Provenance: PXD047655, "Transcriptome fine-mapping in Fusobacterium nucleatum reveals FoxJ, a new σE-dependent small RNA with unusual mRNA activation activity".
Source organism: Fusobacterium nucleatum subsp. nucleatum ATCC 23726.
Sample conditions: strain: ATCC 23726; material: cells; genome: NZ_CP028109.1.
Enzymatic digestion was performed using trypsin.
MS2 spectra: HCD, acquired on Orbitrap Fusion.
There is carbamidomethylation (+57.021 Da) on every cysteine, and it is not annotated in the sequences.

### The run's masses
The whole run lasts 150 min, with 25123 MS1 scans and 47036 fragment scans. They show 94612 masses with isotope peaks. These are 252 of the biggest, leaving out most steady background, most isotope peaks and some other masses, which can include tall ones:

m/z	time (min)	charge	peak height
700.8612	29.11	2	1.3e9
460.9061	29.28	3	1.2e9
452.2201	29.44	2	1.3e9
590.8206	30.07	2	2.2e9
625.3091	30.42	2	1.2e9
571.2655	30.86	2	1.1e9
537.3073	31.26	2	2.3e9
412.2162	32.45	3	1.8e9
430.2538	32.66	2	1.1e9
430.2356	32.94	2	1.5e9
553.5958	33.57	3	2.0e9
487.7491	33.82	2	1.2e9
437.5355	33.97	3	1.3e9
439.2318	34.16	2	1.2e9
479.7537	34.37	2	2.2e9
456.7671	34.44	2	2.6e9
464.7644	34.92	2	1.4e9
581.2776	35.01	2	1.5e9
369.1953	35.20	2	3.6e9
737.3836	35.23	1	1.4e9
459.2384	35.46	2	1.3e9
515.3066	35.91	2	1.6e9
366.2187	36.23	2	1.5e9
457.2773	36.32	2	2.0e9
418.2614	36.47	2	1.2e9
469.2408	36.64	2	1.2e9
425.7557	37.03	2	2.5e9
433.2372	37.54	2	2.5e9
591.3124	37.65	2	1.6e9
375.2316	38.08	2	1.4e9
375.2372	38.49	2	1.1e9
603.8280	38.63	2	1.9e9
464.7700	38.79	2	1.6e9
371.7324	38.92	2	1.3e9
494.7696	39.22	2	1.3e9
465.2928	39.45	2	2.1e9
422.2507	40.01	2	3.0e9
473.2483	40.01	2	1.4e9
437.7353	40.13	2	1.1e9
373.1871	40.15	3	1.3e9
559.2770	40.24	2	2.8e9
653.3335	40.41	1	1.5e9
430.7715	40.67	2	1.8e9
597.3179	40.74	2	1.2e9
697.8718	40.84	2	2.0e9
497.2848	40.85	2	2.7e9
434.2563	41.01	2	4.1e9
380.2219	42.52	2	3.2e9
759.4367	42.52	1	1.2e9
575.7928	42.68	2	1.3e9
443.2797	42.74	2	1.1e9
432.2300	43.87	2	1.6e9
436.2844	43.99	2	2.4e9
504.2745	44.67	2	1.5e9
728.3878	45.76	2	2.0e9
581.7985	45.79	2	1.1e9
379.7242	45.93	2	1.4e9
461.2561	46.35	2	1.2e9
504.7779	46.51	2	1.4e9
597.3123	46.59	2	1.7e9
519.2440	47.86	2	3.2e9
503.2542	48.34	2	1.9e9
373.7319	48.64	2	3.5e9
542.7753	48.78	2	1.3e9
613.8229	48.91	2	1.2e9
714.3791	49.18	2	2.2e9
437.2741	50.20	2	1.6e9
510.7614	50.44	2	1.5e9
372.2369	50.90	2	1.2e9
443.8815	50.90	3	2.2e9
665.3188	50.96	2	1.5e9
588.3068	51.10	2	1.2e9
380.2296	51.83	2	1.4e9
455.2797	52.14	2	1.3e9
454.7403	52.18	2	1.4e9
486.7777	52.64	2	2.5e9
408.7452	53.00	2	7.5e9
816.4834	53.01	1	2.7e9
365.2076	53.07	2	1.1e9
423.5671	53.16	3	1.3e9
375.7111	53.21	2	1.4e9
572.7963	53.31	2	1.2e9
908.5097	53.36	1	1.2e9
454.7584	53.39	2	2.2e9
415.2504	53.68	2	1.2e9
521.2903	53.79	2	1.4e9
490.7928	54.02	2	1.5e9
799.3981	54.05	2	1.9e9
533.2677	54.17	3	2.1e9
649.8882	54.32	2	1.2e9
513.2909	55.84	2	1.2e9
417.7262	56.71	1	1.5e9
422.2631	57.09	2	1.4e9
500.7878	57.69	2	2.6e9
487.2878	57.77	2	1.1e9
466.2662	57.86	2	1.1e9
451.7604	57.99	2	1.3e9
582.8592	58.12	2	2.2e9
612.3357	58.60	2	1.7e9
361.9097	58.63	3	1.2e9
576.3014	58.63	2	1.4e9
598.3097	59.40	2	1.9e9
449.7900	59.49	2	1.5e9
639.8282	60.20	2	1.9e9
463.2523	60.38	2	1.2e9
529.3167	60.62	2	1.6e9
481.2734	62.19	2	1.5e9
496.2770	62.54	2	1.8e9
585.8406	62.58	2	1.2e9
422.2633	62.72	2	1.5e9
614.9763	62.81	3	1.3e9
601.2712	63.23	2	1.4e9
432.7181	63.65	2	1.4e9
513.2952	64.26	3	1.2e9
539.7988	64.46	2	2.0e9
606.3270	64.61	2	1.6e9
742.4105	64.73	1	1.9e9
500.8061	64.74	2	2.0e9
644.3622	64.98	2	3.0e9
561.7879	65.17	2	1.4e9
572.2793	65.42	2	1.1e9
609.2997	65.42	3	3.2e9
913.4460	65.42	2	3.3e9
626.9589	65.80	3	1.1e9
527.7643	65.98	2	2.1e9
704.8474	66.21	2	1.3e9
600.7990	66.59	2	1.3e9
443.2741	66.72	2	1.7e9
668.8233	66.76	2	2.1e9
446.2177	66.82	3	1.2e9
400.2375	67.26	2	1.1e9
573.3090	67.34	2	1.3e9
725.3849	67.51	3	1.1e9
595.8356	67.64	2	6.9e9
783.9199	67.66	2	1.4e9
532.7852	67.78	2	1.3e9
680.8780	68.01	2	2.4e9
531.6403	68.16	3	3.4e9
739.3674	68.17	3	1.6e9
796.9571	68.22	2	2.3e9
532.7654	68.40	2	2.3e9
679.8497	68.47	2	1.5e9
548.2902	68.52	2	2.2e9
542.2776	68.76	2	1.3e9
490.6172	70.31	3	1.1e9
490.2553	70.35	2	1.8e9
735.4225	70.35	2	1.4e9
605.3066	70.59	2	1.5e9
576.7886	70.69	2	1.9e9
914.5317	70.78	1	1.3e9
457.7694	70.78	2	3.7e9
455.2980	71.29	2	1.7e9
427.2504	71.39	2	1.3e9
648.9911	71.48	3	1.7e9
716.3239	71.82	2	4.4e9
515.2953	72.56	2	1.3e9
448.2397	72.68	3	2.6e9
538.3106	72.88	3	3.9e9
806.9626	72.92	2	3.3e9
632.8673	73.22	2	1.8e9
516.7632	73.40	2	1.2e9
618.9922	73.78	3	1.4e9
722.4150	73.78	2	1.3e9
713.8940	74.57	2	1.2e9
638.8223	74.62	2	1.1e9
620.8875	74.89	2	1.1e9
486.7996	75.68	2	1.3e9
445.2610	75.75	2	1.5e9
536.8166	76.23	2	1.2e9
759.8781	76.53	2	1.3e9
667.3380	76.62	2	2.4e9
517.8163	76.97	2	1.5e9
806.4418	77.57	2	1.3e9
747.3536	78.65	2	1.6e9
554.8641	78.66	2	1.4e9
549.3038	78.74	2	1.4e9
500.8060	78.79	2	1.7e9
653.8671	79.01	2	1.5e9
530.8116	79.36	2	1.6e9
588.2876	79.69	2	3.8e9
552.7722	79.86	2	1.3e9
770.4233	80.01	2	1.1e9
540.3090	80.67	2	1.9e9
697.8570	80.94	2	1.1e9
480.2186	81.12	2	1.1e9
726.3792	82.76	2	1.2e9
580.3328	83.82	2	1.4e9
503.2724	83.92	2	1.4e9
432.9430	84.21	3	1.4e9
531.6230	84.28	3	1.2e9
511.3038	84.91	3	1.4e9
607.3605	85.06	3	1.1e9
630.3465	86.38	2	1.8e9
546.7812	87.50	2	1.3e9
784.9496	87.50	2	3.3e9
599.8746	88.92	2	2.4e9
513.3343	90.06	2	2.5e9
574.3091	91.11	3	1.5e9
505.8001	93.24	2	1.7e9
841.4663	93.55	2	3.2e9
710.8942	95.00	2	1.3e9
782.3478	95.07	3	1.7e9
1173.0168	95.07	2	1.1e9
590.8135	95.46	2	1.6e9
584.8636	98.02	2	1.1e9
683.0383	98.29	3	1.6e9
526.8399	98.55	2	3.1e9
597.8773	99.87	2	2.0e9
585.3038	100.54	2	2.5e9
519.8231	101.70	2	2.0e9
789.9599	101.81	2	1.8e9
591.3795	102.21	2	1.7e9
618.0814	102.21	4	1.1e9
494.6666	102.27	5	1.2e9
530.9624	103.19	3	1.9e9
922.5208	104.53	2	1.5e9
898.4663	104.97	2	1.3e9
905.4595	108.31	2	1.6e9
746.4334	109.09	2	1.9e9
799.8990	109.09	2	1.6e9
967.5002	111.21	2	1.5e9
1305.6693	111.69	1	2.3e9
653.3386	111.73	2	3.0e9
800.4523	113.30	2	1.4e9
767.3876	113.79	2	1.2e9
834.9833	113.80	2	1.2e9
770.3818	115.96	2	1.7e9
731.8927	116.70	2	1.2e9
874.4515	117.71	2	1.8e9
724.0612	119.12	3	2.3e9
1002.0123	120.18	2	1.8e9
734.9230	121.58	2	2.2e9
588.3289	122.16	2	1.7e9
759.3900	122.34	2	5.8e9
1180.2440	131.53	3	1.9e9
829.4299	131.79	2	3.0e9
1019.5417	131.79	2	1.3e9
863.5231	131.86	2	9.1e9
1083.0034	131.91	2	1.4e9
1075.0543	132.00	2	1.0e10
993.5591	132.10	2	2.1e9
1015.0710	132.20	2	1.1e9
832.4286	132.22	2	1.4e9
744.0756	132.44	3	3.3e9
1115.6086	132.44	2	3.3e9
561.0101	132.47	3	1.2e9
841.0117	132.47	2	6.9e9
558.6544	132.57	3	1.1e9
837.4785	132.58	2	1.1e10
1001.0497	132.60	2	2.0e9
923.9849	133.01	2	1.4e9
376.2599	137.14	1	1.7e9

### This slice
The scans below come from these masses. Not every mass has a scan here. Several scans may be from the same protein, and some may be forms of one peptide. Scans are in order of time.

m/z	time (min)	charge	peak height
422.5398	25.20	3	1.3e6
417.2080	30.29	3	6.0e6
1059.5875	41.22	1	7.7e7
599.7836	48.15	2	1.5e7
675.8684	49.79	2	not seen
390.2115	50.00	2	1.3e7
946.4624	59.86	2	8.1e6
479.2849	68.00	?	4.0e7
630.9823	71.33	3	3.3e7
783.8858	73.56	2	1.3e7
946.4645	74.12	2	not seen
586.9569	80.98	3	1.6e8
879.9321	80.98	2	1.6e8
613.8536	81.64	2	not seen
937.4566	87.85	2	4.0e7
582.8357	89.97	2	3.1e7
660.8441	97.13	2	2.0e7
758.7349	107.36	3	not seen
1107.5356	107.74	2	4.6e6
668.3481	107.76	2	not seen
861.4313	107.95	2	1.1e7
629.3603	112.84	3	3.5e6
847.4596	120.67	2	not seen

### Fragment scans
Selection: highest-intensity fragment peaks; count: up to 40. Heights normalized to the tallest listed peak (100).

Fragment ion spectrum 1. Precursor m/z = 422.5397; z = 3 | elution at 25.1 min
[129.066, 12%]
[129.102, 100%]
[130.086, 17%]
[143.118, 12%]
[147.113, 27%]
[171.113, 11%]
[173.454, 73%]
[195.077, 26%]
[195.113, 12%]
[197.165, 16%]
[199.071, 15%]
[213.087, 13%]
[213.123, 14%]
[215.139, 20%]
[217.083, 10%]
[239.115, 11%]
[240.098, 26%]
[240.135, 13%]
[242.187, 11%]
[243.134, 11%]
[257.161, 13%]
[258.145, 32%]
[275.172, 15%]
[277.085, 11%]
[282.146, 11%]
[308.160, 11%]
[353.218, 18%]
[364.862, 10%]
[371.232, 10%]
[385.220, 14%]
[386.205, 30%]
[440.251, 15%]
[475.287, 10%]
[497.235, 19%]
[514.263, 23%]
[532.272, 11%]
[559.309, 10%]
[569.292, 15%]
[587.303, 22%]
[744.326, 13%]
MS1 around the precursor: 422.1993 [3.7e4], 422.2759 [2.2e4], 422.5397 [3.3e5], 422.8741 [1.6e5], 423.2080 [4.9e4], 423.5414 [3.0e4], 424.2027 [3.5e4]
Match: KLESEM[+15.9949]EQQK
Confidence: 99%
Protein: Adhesion protein FadA (fadA2, D5RDZ5)
Peak labels:
y1-H2O 129.10
y2-NH3 258.15
y3-NH3 386.21
y1 147.11
y4-H2O 514.26
b5 587.30
b3-H2O 353.22
y1-NH3 130.09
b5-H2O 569.29
b4-H2O 440.25
y2 275.17
y3-H2O 385.22
y2-H2O 257.16
y4 532.27
b2 242.19
b3 371.23
a5 559.31

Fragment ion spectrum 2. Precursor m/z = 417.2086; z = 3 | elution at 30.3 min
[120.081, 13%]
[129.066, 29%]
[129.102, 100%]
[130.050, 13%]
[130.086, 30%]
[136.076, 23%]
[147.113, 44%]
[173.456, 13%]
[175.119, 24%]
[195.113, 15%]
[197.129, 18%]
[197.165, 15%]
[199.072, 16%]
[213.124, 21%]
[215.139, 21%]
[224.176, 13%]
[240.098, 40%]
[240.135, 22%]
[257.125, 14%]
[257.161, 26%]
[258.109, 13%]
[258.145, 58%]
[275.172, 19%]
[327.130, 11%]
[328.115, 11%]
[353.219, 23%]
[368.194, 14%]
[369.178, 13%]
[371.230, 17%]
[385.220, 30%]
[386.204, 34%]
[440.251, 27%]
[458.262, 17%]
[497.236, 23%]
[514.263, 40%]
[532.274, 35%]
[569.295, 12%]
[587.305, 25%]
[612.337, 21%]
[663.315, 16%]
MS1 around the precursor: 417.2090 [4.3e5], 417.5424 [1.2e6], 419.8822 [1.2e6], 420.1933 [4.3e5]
Relative to scan 1, this peptide measures about 15.99 Da lighter. Shared peaks include that scan's b3, b5, y1, y2 and y4.
Match: KLESEMEQQK
Confidence: 99%
Protein: Adhesion protein FadA (fadA2, D5RDZ5)
Peak labels:
y1-H2O 129.10
y2-NH3 258.15
y1 147.11
y4-H2O 514.26
int. EQ-H2O 240.10
y4 532.27
y3-NH3 386.20
y1-NH3 130.09
y3-H2O 385.22
b4-H2O 440.25
y2-H2O 257.16
b5 587.31
b3-H2O 353.22
y2 275.17
b3 371.23
b4 458.26
y5 663.32
int. QQ 257.13
b2-H2O 224.18
int. EQ 258.11
b5-H2O 569.30

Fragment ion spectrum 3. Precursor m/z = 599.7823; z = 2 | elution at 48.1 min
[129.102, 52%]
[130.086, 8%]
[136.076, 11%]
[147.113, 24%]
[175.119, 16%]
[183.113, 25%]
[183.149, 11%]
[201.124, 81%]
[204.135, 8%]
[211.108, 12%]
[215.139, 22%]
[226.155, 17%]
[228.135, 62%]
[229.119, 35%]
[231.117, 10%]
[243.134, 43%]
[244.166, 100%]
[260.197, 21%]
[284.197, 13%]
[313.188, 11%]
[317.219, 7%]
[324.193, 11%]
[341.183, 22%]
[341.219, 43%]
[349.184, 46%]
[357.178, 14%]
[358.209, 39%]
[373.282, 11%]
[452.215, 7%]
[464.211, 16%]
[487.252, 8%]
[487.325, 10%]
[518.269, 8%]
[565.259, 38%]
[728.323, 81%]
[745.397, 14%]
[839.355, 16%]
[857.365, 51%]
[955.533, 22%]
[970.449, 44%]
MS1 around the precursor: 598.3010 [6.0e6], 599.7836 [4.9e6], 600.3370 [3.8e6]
Match: EVLEYTDSSR
Confidence: 99%
Protein: MORN repeat protein (HMPREF0397_2086, D5RFV1)
Peak labels:
y6 728.32
a2 201.12
y7 857.37
y3 349.18
y8 970.45
int. LE 243.13
y5 565.26
b2 229.12
int. LE-CO 215.14
y7-H2O 839.36
y1 175.12
y4 464.21
b2-H2O 211.11
imm(Y) 136.08
b3-H2O 324.19

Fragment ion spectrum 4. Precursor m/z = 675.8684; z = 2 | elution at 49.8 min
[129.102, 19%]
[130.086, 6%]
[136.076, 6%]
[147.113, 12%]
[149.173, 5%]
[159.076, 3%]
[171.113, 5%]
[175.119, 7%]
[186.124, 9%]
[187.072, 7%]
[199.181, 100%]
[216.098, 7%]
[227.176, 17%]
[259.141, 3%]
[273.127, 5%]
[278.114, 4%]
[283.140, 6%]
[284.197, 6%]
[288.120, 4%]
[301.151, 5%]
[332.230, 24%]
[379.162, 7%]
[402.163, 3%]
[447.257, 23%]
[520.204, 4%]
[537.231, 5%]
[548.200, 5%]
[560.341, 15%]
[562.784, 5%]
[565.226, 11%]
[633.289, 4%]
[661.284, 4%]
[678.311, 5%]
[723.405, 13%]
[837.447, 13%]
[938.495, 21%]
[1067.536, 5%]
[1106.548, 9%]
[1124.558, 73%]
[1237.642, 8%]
Match: IIGETNYIDGKK
Confidence: 99%
Protein: MORN repeat protein (HMPREF0397_0361, D5RAX6)
Peak labels:
a2 199.18
y10 1124.56
y3 332.23
y4 447.26
y8 938.50
y1-H2O 129.10
b2 227.18
y5 560.34
y6 723.41
y7 837.45
y1 147.11
int. GK 186.12
y10-H2O 1106.55
y11 1237.64
int. TNY 379.16
int. TN 216.10
int. GE 187.07
b3 284.20
y1-NH3 130.09
imm(Y) 136.08
y9 1067.54
int. IG 171.11
int. DGK 301.15
y10^2+ 562.78
int. NY 278.11
int. GET 288.12
int. GE-CO 159.08
int. GETN 402.16

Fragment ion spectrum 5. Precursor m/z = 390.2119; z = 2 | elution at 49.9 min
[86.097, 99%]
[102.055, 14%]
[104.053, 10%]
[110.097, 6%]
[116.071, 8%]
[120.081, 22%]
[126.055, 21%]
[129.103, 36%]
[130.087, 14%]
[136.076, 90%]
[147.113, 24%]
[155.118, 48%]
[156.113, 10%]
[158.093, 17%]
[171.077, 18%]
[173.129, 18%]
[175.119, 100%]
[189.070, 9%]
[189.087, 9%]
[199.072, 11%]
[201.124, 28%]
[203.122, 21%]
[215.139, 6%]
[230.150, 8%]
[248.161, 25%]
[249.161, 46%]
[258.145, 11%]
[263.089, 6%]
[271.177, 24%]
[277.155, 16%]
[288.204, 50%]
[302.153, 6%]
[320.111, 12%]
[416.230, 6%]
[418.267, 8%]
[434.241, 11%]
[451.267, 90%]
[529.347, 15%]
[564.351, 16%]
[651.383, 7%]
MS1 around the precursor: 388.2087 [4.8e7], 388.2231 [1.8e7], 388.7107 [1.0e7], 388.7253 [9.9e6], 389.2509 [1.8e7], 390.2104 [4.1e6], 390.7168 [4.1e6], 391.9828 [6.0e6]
Match: VMMGLTK
Confidence: 95%
Protein: MORN repeat protein (HMPREF0397_2086, D5RFV1)
Peak labels:
imm(L/I) 86.10
y1-H2O 129.10
y4-NH3^2+ 201.12
y2 248.16
y1 147.11
a2 203.12
y1-NH3 130.09
int. MMG 320.11
imm(M) 104.05
y4 418.27
y2-H2O 230.15
int. MGL 302.15

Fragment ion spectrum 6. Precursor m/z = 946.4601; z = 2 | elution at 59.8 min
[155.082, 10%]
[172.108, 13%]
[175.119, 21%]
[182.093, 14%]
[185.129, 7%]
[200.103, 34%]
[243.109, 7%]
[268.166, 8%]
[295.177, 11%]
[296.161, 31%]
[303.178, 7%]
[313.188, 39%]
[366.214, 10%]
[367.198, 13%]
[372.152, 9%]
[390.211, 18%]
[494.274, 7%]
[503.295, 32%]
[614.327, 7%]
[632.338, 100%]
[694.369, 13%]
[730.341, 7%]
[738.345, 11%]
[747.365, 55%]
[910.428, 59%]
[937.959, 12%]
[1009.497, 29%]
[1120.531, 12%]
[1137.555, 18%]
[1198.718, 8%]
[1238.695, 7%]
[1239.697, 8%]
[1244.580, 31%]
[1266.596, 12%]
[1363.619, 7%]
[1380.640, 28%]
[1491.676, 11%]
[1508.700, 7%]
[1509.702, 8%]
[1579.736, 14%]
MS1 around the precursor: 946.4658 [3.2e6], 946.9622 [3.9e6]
Match: QALAQNEQVYN[+0.9840]ELSQR
Confidence: 99%
Protein: Adhesion protein FadA (fadA2, D5RDZ5)
Peak labels:
y5 632.34
y7 910.43
y6 747.37
b3 313.19
b2 200.10
y4 503.30
b3-NH3 296.16
y8 1009.50
y11 1380.64
y1 175.12
y3 390.21
y9 1137.56
b2-H2O 182.09
y13 1579.74
b4-NH3 367.20
a2 172.11
y9-NH3 1120.53
y10 1266.60
y12-NH3 1491.68
b3-H2O 295.18
b7-NH3 738.35
b4-H2O 366.21
int. QNE 372.15
y12 iso1 1509.70
y5-H2O 614.33
y12 1508.70
int. AL 185.13
b5-H2O 494.27
y6-NH3 730.34
y11-NH3 1363.62
y2 303.18
int. QN 243.11

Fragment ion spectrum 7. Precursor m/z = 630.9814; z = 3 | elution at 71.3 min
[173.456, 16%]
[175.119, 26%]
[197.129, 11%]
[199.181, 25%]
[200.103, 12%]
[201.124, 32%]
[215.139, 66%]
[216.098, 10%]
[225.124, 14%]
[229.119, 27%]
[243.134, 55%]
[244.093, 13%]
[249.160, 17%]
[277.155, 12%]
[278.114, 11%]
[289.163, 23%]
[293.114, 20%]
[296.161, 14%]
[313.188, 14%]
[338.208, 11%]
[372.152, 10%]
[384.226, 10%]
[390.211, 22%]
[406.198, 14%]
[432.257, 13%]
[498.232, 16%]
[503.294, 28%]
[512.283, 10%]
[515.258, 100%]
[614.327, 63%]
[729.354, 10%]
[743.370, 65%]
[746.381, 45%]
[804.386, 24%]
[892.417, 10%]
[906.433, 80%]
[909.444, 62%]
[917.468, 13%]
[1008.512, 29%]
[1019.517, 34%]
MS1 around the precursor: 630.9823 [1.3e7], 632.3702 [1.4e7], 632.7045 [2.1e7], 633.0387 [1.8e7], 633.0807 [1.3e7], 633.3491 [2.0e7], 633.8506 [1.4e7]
Against scan 6, the neutral mass is about 0.98 Da lighter. The peaks in common include that scan's b2, b3, y1, y3 and y4. Shifted by that mass: scan 6's y6 to 746.38, y7 to 909.44, y8 to 1008.51.
Match: QALAQNEQVYNELSQR
Confidence: 99%
Protein: Adhesion protein FadA (fadA2, D5RDZ5)
Peak labels:
y5-H2O 614.33
y7 909.44
y6 746.38
y8 1008.51
y4 503.29
y1 175.12
y3 390.21
b3 313.19
b3-NH3 296.16
b2 200.10
b5 512.28
y7-NH3 892.42
b4 384.23
int. QNE 372.15
y6-NH3 729.35
Another precursor seems to contribute: ELLYEVPEGGR, 2+, precursor 631.33. Ions: b2 243.13, y3 289.16, y5 515.26, y7 743.37, y8 906.43, y9 1019.52

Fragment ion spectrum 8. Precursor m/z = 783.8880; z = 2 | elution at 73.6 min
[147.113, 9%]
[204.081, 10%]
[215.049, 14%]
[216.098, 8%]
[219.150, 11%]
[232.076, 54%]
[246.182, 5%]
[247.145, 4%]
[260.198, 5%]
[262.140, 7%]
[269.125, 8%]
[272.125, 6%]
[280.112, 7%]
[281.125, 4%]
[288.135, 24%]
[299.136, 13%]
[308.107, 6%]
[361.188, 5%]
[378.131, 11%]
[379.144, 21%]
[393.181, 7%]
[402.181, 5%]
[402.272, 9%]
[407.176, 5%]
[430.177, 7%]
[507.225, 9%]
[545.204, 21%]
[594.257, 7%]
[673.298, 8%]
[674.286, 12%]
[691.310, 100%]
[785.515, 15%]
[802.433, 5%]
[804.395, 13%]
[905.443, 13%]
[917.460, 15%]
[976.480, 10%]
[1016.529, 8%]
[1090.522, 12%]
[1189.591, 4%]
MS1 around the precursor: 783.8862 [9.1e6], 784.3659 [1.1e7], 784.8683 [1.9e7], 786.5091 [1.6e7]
Match: STTNFVN[+0.9840]GDIDGVVK
Confidence: 90%
Protein: MORN repeat protein (HMPREF0397_2086, D5RFV1)
Peak labels:
y9 917.46
y4 402.27
y1 147.11
y10 1016.53
a3 262.14
b3-H2O 272.13
y8 802.43
y2 246.18

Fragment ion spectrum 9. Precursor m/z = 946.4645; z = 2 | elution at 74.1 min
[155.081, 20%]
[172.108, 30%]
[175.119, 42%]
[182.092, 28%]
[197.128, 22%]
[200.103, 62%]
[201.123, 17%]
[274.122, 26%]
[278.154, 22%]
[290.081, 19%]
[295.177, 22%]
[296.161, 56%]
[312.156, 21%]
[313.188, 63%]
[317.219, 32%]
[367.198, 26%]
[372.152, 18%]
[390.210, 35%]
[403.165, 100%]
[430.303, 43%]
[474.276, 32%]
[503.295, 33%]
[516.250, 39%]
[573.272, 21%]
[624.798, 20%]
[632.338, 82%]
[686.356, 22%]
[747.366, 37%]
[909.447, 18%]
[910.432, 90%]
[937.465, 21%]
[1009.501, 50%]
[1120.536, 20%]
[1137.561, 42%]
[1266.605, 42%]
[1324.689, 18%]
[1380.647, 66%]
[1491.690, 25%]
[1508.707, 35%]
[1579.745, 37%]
The same precursor as scan 6, but 14 min later. Shared peaks include scan 6's y6, y7, y8, y9, y10, y11, y12 and y13.
Match: QALAQNEQVYN[+0.9840]ELSQR
Confidence: 99%
Protein: Adhesion protein FadA (fadA2, D5RDZ5)
Peak labels:
y7 910.43
y5 632.34
y11 1380.65
b3 313.19
b2 200.10
b3-NH3 296.16
y8 1009.50
y9 1137.56
y10 1266.61
y1 175.12
y13 1579.75
y6 747.37
y3 390.21
y12 1508.71
y4 503.30
a2 172.11
b2-H2O 182.09
b4-NH3 367.20
y12-NH3 1491.69
b3-H2O 295.18
precursor-H2O^2+ 937.47
y9-NH3 1120.54
y10-H2O^2+ 624.80
int. QNE 372.15
int. LS 201.12

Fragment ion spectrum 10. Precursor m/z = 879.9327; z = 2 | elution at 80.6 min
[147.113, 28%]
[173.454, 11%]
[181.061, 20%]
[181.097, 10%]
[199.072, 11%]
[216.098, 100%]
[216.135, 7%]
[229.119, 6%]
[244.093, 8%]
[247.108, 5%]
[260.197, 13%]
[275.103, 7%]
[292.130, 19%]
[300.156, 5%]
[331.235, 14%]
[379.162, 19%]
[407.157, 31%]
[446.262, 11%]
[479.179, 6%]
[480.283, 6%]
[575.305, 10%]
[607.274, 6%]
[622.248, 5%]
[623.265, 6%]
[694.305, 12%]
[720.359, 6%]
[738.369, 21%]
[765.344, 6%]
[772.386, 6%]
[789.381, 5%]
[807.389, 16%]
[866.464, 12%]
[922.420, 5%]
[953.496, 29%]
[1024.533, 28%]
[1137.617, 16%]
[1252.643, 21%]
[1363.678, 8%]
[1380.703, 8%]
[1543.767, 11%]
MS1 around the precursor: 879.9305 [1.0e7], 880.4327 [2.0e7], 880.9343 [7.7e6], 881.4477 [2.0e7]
Match: SQYQDLASKYEDALK
Confidence: 99%
Protein: Adhesion protein FadA (fadA2, D5RDZ5)
Peak labels:
b2 216.10
int. YQD 407.16
y8 953.50
y1 147.11
y9 1024.53
y6 738.37
y11 1252.64
b3 379.16
int. QY 292.13
y10 1137.62
y3 331.24
y2 260.20
y7 866.46
y13 1543.77
b2-NH3 199.07
y4 446.26
y5 575.31
y12 1380.70
y12-NH3 1363.68
int. QD 244.09
int. SK 216.14
int. YEDA 479.18
y13^2+ 772.39
int. DL 229.12
y6-H2O 720.36
b5 622.25
int. DLA 300.16

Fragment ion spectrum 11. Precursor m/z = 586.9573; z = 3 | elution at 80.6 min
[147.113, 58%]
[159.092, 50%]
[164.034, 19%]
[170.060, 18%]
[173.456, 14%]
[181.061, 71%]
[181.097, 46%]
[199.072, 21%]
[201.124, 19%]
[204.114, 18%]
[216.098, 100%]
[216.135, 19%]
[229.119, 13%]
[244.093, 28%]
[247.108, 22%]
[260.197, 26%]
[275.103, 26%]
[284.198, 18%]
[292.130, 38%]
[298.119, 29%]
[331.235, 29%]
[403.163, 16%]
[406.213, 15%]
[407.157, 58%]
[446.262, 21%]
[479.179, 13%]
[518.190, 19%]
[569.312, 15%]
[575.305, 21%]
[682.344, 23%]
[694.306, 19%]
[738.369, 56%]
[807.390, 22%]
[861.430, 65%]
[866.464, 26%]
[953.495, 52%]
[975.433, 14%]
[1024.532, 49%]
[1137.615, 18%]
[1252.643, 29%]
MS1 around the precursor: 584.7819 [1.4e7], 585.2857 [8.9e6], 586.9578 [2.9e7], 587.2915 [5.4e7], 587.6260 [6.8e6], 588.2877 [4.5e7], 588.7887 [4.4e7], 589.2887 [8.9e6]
The same neutral mass as scan 10, in a different charge state and at about the same time. The peaks in common include scan 10's y4, y5, y6, y7, y8, y9, y10 and y11.
Match: SQYQDLASKYEDALK
Confidence: 99%
Protein: Adhesion protein FadA (fadA2, D5RDZ5)
Peak labels:
b2 216.10
y1 147.11
int. YQD 407.16
y6 738.37
y8 953.50
y9 1024.53
int. QY 292.13
y3 331.24
y11 1252.64
int. QD 244.09
y2 260.20
y7 866.46
y12-NH3^2+ 682.34
b2-NH3 199.07
y5 575.31
y4 446.26
int. DL-CO 201.12
int. SK 216.14
y10 1137.62
y10^2+ 569.31
int. DL 229.12
int. YEDA 479.18

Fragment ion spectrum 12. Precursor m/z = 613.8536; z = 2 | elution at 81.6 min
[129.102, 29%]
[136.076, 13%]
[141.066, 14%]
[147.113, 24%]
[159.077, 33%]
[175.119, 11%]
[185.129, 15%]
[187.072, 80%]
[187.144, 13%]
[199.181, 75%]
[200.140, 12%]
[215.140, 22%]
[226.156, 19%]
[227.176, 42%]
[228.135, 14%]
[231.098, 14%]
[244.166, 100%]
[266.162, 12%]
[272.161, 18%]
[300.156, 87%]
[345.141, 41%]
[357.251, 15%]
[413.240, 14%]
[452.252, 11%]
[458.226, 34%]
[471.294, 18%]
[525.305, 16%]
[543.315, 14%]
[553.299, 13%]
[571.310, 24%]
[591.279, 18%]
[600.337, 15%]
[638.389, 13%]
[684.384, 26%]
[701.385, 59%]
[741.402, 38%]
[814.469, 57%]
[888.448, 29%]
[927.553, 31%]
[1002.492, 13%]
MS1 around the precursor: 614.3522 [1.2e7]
Match: GEILLTENLPK
Confidence: 85%
Other contenders: GELLLTENLPK 15%
Protein: MORN repeat protein (HMPREF0397_2086, D5RFV1)
Peak labels (best match):
y2 244.17
b3 300.16
b2 187.07
int. IL-CO 199.18
y6 701.39
y7 814.47
int. IL 227.18
int. TEN 345.14
int. LTEN 458.23
a2 159.08
y8 927.55
y1-H2O 129.10
y1 147.11
int. LT 215.14
y2-H2O 226.16
y4 471.29
a3 272.16
y3 357.25
y5 600.34
b4 413.24
int. NL 228.14
int. TE 231.10
int. LT-CO 187.14
int. NL-CO 200.14

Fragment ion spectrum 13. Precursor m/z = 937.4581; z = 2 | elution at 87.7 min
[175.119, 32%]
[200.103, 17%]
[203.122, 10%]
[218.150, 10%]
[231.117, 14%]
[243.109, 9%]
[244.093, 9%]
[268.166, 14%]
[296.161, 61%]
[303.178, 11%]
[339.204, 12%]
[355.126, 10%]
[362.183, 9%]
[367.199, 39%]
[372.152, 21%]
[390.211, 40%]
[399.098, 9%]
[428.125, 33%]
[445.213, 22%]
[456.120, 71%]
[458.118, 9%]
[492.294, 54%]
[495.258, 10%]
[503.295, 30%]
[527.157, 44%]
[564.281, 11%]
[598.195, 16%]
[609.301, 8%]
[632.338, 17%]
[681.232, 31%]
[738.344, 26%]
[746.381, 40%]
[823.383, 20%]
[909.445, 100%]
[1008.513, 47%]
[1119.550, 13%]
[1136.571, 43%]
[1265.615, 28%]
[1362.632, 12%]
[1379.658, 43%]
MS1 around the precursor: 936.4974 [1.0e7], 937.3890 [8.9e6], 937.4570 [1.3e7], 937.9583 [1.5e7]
Relative to scan 7, this peptide measures about 17.02 Da lighter. Recurring here: scan 7's y1, y3, y4, y6, y7 and y8. Shifted by that mass: that scan's b3 to 296.16, b4 to 367.20, b5 to 495.26.
Match: [-17.0265]-QALAQNEQVYNELSQR
Confidence: 99%
Protein: Adhesion protein FadA (fadA2, D5RDZ5)
Peak labels:
y7 909.45
b3 296.16
y8 1008.51
y9 1136.57
y11 1379.66
y6 746.38
y3 390.21
b4 367.20
y1 175.12
y4 503.30
y10 1265.62
b7 738.34
int. QNE 372.15
int. AQ 200.10
y5 632.34
a3 268.17
y9-NH3 1119.55
y11-NH3 1362.63
a4 339.20
y2 303.18
b5 495.26
int. QN 243.11
int. NE 244.09
b6 609.30

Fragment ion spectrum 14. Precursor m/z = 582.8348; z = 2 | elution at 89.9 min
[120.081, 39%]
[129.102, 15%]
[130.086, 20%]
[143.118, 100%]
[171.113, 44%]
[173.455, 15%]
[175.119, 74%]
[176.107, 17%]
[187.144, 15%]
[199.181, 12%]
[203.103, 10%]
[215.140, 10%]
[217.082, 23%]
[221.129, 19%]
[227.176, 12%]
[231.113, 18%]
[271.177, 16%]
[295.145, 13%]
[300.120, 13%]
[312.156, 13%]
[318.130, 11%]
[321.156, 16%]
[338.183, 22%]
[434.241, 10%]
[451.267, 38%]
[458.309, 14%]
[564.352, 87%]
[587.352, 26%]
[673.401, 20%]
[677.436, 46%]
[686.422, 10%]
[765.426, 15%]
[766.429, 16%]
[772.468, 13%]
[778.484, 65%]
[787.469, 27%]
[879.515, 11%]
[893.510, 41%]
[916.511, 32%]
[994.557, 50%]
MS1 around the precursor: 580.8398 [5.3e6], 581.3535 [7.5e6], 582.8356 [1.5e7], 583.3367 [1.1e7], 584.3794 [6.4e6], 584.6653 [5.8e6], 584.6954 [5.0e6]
Match: GLTDTIILYR
Confidence: 99%
Protein: MORN repeat protein (HMPREF0397_2086, D5RFV1)
Peak labels:
a2 143.12
y4 564.35
y1 175.12
y6 778.48
y8 994.56
y5 677.44
b2 171.11
y7 893.51
y3 451.27
int. TD 217.08
y2 338.18
y2-NH3 321.16
int. LT-CO 187.14
int. TDT-H2O 300.12
int. II-CO 199.18
int. II 227.18
int. TDT 318.13
int. LT 215.14
y3-NH3 434.24

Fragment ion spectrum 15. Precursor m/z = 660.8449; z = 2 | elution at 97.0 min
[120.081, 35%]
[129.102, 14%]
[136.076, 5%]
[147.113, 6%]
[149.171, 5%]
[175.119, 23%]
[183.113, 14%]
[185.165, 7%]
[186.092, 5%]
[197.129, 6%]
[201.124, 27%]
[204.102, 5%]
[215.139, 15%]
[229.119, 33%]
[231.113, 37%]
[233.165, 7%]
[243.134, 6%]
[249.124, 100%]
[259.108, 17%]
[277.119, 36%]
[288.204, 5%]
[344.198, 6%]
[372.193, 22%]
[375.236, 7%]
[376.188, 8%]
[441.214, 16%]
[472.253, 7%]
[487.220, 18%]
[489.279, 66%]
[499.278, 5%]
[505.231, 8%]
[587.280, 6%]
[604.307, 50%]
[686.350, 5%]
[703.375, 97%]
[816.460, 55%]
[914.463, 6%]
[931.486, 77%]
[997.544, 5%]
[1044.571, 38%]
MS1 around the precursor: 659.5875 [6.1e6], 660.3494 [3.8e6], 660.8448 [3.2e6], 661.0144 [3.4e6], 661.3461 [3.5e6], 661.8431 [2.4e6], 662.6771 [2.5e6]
Match: EFLDIVDNSIR
Confidence: 99%
Protein: MORN repeat protein (HMPREF0397_2086, D5RFV1)
Peak labels:
a2 249.12
y6 703.38
y8 931.49
y4 489.28
y7 816.46
y5 604.31
y9 1044.57
b2 277.12
imm(F) 120.08
int. LD 229.12
int. SI 201.12
y1 175.12
b3-H2O 372.19
b4-H2O 487.22
b2-H2O 259.11
int. SI-H2O 183.11
int. FLD 376.19
b4 505.23
y4-NH3 472.25
y3 375.24
y8-NH3 914.46
y5-NH3 587.28
y2 288.20
y6-NH3 686.35

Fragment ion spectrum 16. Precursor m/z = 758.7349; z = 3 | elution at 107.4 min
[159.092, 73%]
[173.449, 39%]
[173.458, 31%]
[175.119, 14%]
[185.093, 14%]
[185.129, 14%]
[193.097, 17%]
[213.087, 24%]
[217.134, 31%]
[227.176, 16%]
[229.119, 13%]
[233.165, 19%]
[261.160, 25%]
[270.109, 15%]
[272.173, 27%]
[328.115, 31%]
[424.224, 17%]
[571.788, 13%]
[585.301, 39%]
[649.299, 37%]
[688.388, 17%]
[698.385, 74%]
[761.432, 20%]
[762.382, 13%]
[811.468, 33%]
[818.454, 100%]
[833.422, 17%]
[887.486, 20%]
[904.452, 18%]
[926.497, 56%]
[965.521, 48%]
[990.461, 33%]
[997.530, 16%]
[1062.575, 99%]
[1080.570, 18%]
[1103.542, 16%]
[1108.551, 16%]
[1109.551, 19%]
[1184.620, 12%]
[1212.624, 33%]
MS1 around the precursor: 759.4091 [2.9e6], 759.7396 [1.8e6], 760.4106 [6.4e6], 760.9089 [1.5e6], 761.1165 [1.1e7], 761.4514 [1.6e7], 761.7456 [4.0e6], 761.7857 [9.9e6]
Match: DRDVVLIDATNPFGGGYVLPR
Confidence: 99%
Protein: Tetraacyldisaccharide 4'-kinase (lpxK, D5RCG7)
Peak labels:
y8 818.45
y10 1062.58
b6 698.39
b8 926.50
y9 965.52
b5 585.30
b7 811.47
b11 1212.62
y2 272.17
y7 761.43
b10-H2O 1080.57
b9 997.53
int. LI 227.18
y1 175.12
int. ID 229.12

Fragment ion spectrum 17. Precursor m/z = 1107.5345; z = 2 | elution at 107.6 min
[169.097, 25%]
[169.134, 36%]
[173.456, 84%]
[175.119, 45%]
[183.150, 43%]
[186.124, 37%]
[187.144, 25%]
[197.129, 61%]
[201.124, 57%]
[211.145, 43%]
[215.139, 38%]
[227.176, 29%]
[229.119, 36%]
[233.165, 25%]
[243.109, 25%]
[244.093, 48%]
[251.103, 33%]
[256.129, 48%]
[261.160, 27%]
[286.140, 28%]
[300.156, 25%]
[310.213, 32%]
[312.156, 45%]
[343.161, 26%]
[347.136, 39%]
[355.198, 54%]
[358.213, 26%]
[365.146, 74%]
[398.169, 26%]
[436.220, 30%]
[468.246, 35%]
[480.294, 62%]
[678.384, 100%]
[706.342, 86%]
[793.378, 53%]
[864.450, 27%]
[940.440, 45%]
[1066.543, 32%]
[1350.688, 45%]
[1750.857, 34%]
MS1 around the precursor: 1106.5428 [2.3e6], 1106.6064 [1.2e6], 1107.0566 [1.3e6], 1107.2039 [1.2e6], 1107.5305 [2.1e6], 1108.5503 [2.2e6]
Match: YSNVPVLADESVFSPEDAFK
Confidence: 90%
Protein: Dipeptide epimerase (catB, D5RB80)
Peak labels:
y6 706.34
b3 365.15
y7 793.38
y8 940.44
b3-H2O 347.14
y16 1750.86
b2 251.10
int. PVL 310.21
int. LAD 300.16

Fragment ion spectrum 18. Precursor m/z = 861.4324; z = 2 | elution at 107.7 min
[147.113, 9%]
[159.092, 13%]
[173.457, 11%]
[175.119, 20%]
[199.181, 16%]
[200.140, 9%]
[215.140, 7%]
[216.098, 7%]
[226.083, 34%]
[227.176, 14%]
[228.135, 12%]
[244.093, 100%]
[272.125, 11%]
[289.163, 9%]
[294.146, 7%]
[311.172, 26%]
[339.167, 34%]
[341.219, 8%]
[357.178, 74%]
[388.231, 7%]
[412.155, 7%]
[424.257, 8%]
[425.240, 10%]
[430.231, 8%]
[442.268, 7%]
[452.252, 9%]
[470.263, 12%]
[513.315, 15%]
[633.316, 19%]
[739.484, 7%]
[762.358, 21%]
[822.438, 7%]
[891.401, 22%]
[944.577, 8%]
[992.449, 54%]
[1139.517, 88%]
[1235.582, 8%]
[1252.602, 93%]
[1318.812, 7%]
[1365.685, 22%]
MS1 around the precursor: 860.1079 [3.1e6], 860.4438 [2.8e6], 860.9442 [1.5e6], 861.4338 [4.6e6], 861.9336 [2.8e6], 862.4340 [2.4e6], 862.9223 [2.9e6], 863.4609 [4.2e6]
Match: ENLILFTEENMVNR
Confidence: 99%
Protein: MORN repeat protein (HMPREF0397_2086, D5RFV1)
Peak labels:
b2 244.09
y10 1252.60
y9 1139.52
b3 357.18
y8 992.45
b2-H2O 226.08
b3-H2O 339.17
y7 891.40
y11 1365.69
y6 762.36
y1 175.12
y5 633.32
int. LI-CO 199.18
int. LI 227.18
b4 470.26
int. NL 228.14
b4-H2O 452.25
y2 289.16
int. NL-CO 200.14
y10-NH3 1235.58
int. NLI 341.22
y3 388.23
a4 442.27
a2 216.10

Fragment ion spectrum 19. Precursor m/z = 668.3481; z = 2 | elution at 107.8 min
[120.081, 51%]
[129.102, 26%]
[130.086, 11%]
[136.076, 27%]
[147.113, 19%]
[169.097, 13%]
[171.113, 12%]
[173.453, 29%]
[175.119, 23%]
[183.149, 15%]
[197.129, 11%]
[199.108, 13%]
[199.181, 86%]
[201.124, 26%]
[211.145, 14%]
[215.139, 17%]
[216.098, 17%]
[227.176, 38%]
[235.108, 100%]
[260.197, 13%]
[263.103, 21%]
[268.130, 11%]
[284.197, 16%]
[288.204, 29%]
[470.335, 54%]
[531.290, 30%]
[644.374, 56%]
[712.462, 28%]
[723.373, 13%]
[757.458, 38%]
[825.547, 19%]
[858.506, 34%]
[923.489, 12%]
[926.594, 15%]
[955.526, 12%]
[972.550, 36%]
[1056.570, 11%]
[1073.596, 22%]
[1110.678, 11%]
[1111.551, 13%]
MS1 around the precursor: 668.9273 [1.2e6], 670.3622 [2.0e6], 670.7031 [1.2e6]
Match: DFTNTLLNEIR
Confidence: 99%
Protein: Cobyric acid synthase (cobQ, D5RA19)
Peak labels:
a2 235.11
int. LL-CO 199.18
y5 644.37
imm(F) 120.08
y6 757.46
int. LL 227.18
y8 972.55
y7 858.51
y4 531.29
y2 288.20
y1 175.12
y9 1073.60
b2 263.10
int. TN 216.10
int. TL 215.14
y8-NH3 955.53
y9-NH3 1056.57
int. TL-H2O 197.13

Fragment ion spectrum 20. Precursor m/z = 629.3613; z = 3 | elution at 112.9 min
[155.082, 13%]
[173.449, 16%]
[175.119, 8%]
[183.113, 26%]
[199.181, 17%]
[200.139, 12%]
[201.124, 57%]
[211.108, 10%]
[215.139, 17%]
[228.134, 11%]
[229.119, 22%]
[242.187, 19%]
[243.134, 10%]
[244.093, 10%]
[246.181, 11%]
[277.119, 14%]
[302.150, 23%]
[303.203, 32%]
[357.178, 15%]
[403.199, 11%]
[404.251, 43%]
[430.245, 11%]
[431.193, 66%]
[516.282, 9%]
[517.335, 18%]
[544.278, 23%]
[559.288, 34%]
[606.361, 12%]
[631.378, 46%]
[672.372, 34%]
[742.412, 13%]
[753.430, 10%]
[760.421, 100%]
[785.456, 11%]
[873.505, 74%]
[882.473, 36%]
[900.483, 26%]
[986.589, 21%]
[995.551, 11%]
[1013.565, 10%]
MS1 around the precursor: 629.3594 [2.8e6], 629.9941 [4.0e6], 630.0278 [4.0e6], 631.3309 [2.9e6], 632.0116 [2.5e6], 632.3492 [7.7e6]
Match: EVLKPGFEIIENLTGVK
Confidence: 99%
Protein: Cobyric acid synthase (cobQ, D5RA19)
Peak labels:
y7 760.42
y8 873.51
int. PGFE 431.19
a2 201.12
y6 631.38
y4 404.25
b8-H2O 882.47
y3 303.20
b8 900.48
int. PGFEI 544.28
int. PGF 302.15
b2 229.12
y9 986.59
int. LK 242.19
y5 517.34
int. LT 215.14
int. IEN 357.18
int. FE 277.12
y7-H2O 742.41
int. PG 155.08
b6-H2O 606.36
int. NL-CO 200.14
y2 246.18
b9-H2O 995.55
int. NL 228.13
int. KPGF 430.25
b2-H2O 211.11
b9 1013.57
int. EI 243.13
b7-H2O 753.43
int. EN 244.09

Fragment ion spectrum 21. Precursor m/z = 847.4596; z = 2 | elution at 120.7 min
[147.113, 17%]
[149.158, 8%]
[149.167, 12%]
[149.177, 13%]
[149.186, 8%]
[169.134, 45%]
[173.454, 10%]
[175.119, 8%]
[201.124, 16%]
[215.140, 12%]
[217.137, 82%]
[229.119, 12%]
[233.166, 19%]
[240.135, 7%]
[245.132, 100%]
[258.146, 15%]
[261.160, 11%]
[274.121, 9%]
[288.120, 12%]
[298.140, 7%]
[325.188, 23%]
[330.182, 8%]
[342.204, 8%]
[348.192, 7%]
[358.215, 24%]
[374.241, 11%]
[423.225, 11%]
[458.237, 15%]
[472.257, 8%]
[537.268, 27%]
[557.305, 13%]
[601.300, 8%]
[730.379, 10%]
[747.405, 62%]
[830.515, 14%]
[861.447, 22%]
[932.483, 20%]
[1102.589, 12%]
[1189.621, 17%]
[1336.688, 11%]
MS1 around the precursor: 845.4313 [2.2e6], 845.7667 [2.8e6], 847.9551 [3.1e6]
Match: LMIFSGLANPLNFEK
Confidence: 90%
Protein: Tetraacyldisaccharide 4'-kinase (lpxK, D5RCG7)
Peak labels:
b2 245.13
a2 217.14
y6 747.41
y4 537.27
b3 358.22
int. NPL 325.19
y7 861.45
y8 932.48
int. IF-CO 233.17
y1 147.11
y11 1189.62
y8-NH3^2+ 458.24
y2-H2O 258.15
y10 1102.59
y3 423.23
y12 1336.69
int. IF 261.16
y6-NH3 730.38
int. IFS-H2O 330.18
int. PLNF 472.26
int. PLNFE 601.30
int. IFS 348.19

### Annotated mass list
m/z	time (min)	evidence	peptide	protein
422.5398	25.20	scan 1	KLESEM[+15.9949]EQQK	fadA2
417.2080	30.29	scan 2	KLESEMEQQK	fadA2
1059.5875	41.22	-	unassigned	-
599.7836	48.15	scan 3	EVLEYTDSSR	MORN repeat protein (D5RFV1)
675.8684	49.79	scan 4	IIGETNYIDGKK	MORN repeat protein (D5RAX6)
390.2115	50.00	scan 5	VMMGLTK	MORN repeat protein (D5RFV1)
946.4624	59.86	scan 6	QALAQNEQVYN[+0.9840]ELSQR	fadA2
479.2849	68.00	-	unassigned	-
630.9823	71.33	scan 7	QALAQNEQVYNELSQR	fadA2
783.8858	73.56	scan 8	STTNFVN[+0.9840]GDIDGVVK	MORN repeat protein (D5RFV1)
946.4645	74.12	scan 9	QALAQNEQVYN[+0.9840]ELSQR	fadA2
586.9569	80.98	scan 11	SQYQDLASKYEDALK	fadA2
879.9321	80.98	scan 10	SQYQDLASKYEDALK	fadA2
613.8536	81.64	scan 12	GEILLTENLPK	MORN repeat protein (D5RFV1)
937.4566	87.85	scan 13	[-17.0265]-QALAQNEQVYNELSQR	fadA2
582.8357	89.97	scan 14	GLTDTIILYR	MORN repeat protein (D5RFV1)
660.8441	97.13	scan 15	EFLDIVDNSIR	MORN repeat protein (D5RFV1)
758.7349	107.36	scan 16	DRDVVLIDATNPFGGGYVLPR	lpxK
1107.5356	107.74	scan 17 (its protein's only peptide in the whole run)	YSNVPVLADESVFSPEDAFK	catB (rests on one peptide)
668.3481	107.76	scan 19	DFTNTLLNEIR	cobQ
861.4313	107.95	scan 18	ENLILFTEENMVNR	MORN repeat protein (D5RFV1)
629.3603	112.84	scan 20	EVLKPGFEIIENLTGVK	cobQ
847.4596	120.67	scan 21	LMIFSGLANPLNFEK	lpxK

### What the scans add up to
- Scans 1, 2, 6, 7, 9, 10, 11 and 13: 3 peptides of Adhesion protein FadA (fadA2, D5RDZ5). These scans cover residues 59-74 and 89-113 of its 129 residues.
- Scans 3, 5, 8, 12, 14, 15 and 18: 7 peptides of MORN repeat protein (HMPREF0397_2086, D5RFV1). These scans cover residues 28-34, 80-101, 131-144, 207-216, 223-232 and 294-308 of its 329 residues.
- Scans 16 and 21: 2 peptides of Tetraacyldisaccharide 4'-kinase (lpxK, D5RCG7). These scans cover residues 147-167 and 240-254 of its 334 residues.
- Scans 19 and 20: 2 peptides of Cobyric acid synthase (cobQ, D5RA19). These scans cover residues 204-220 and 441-451 of its 496 residues.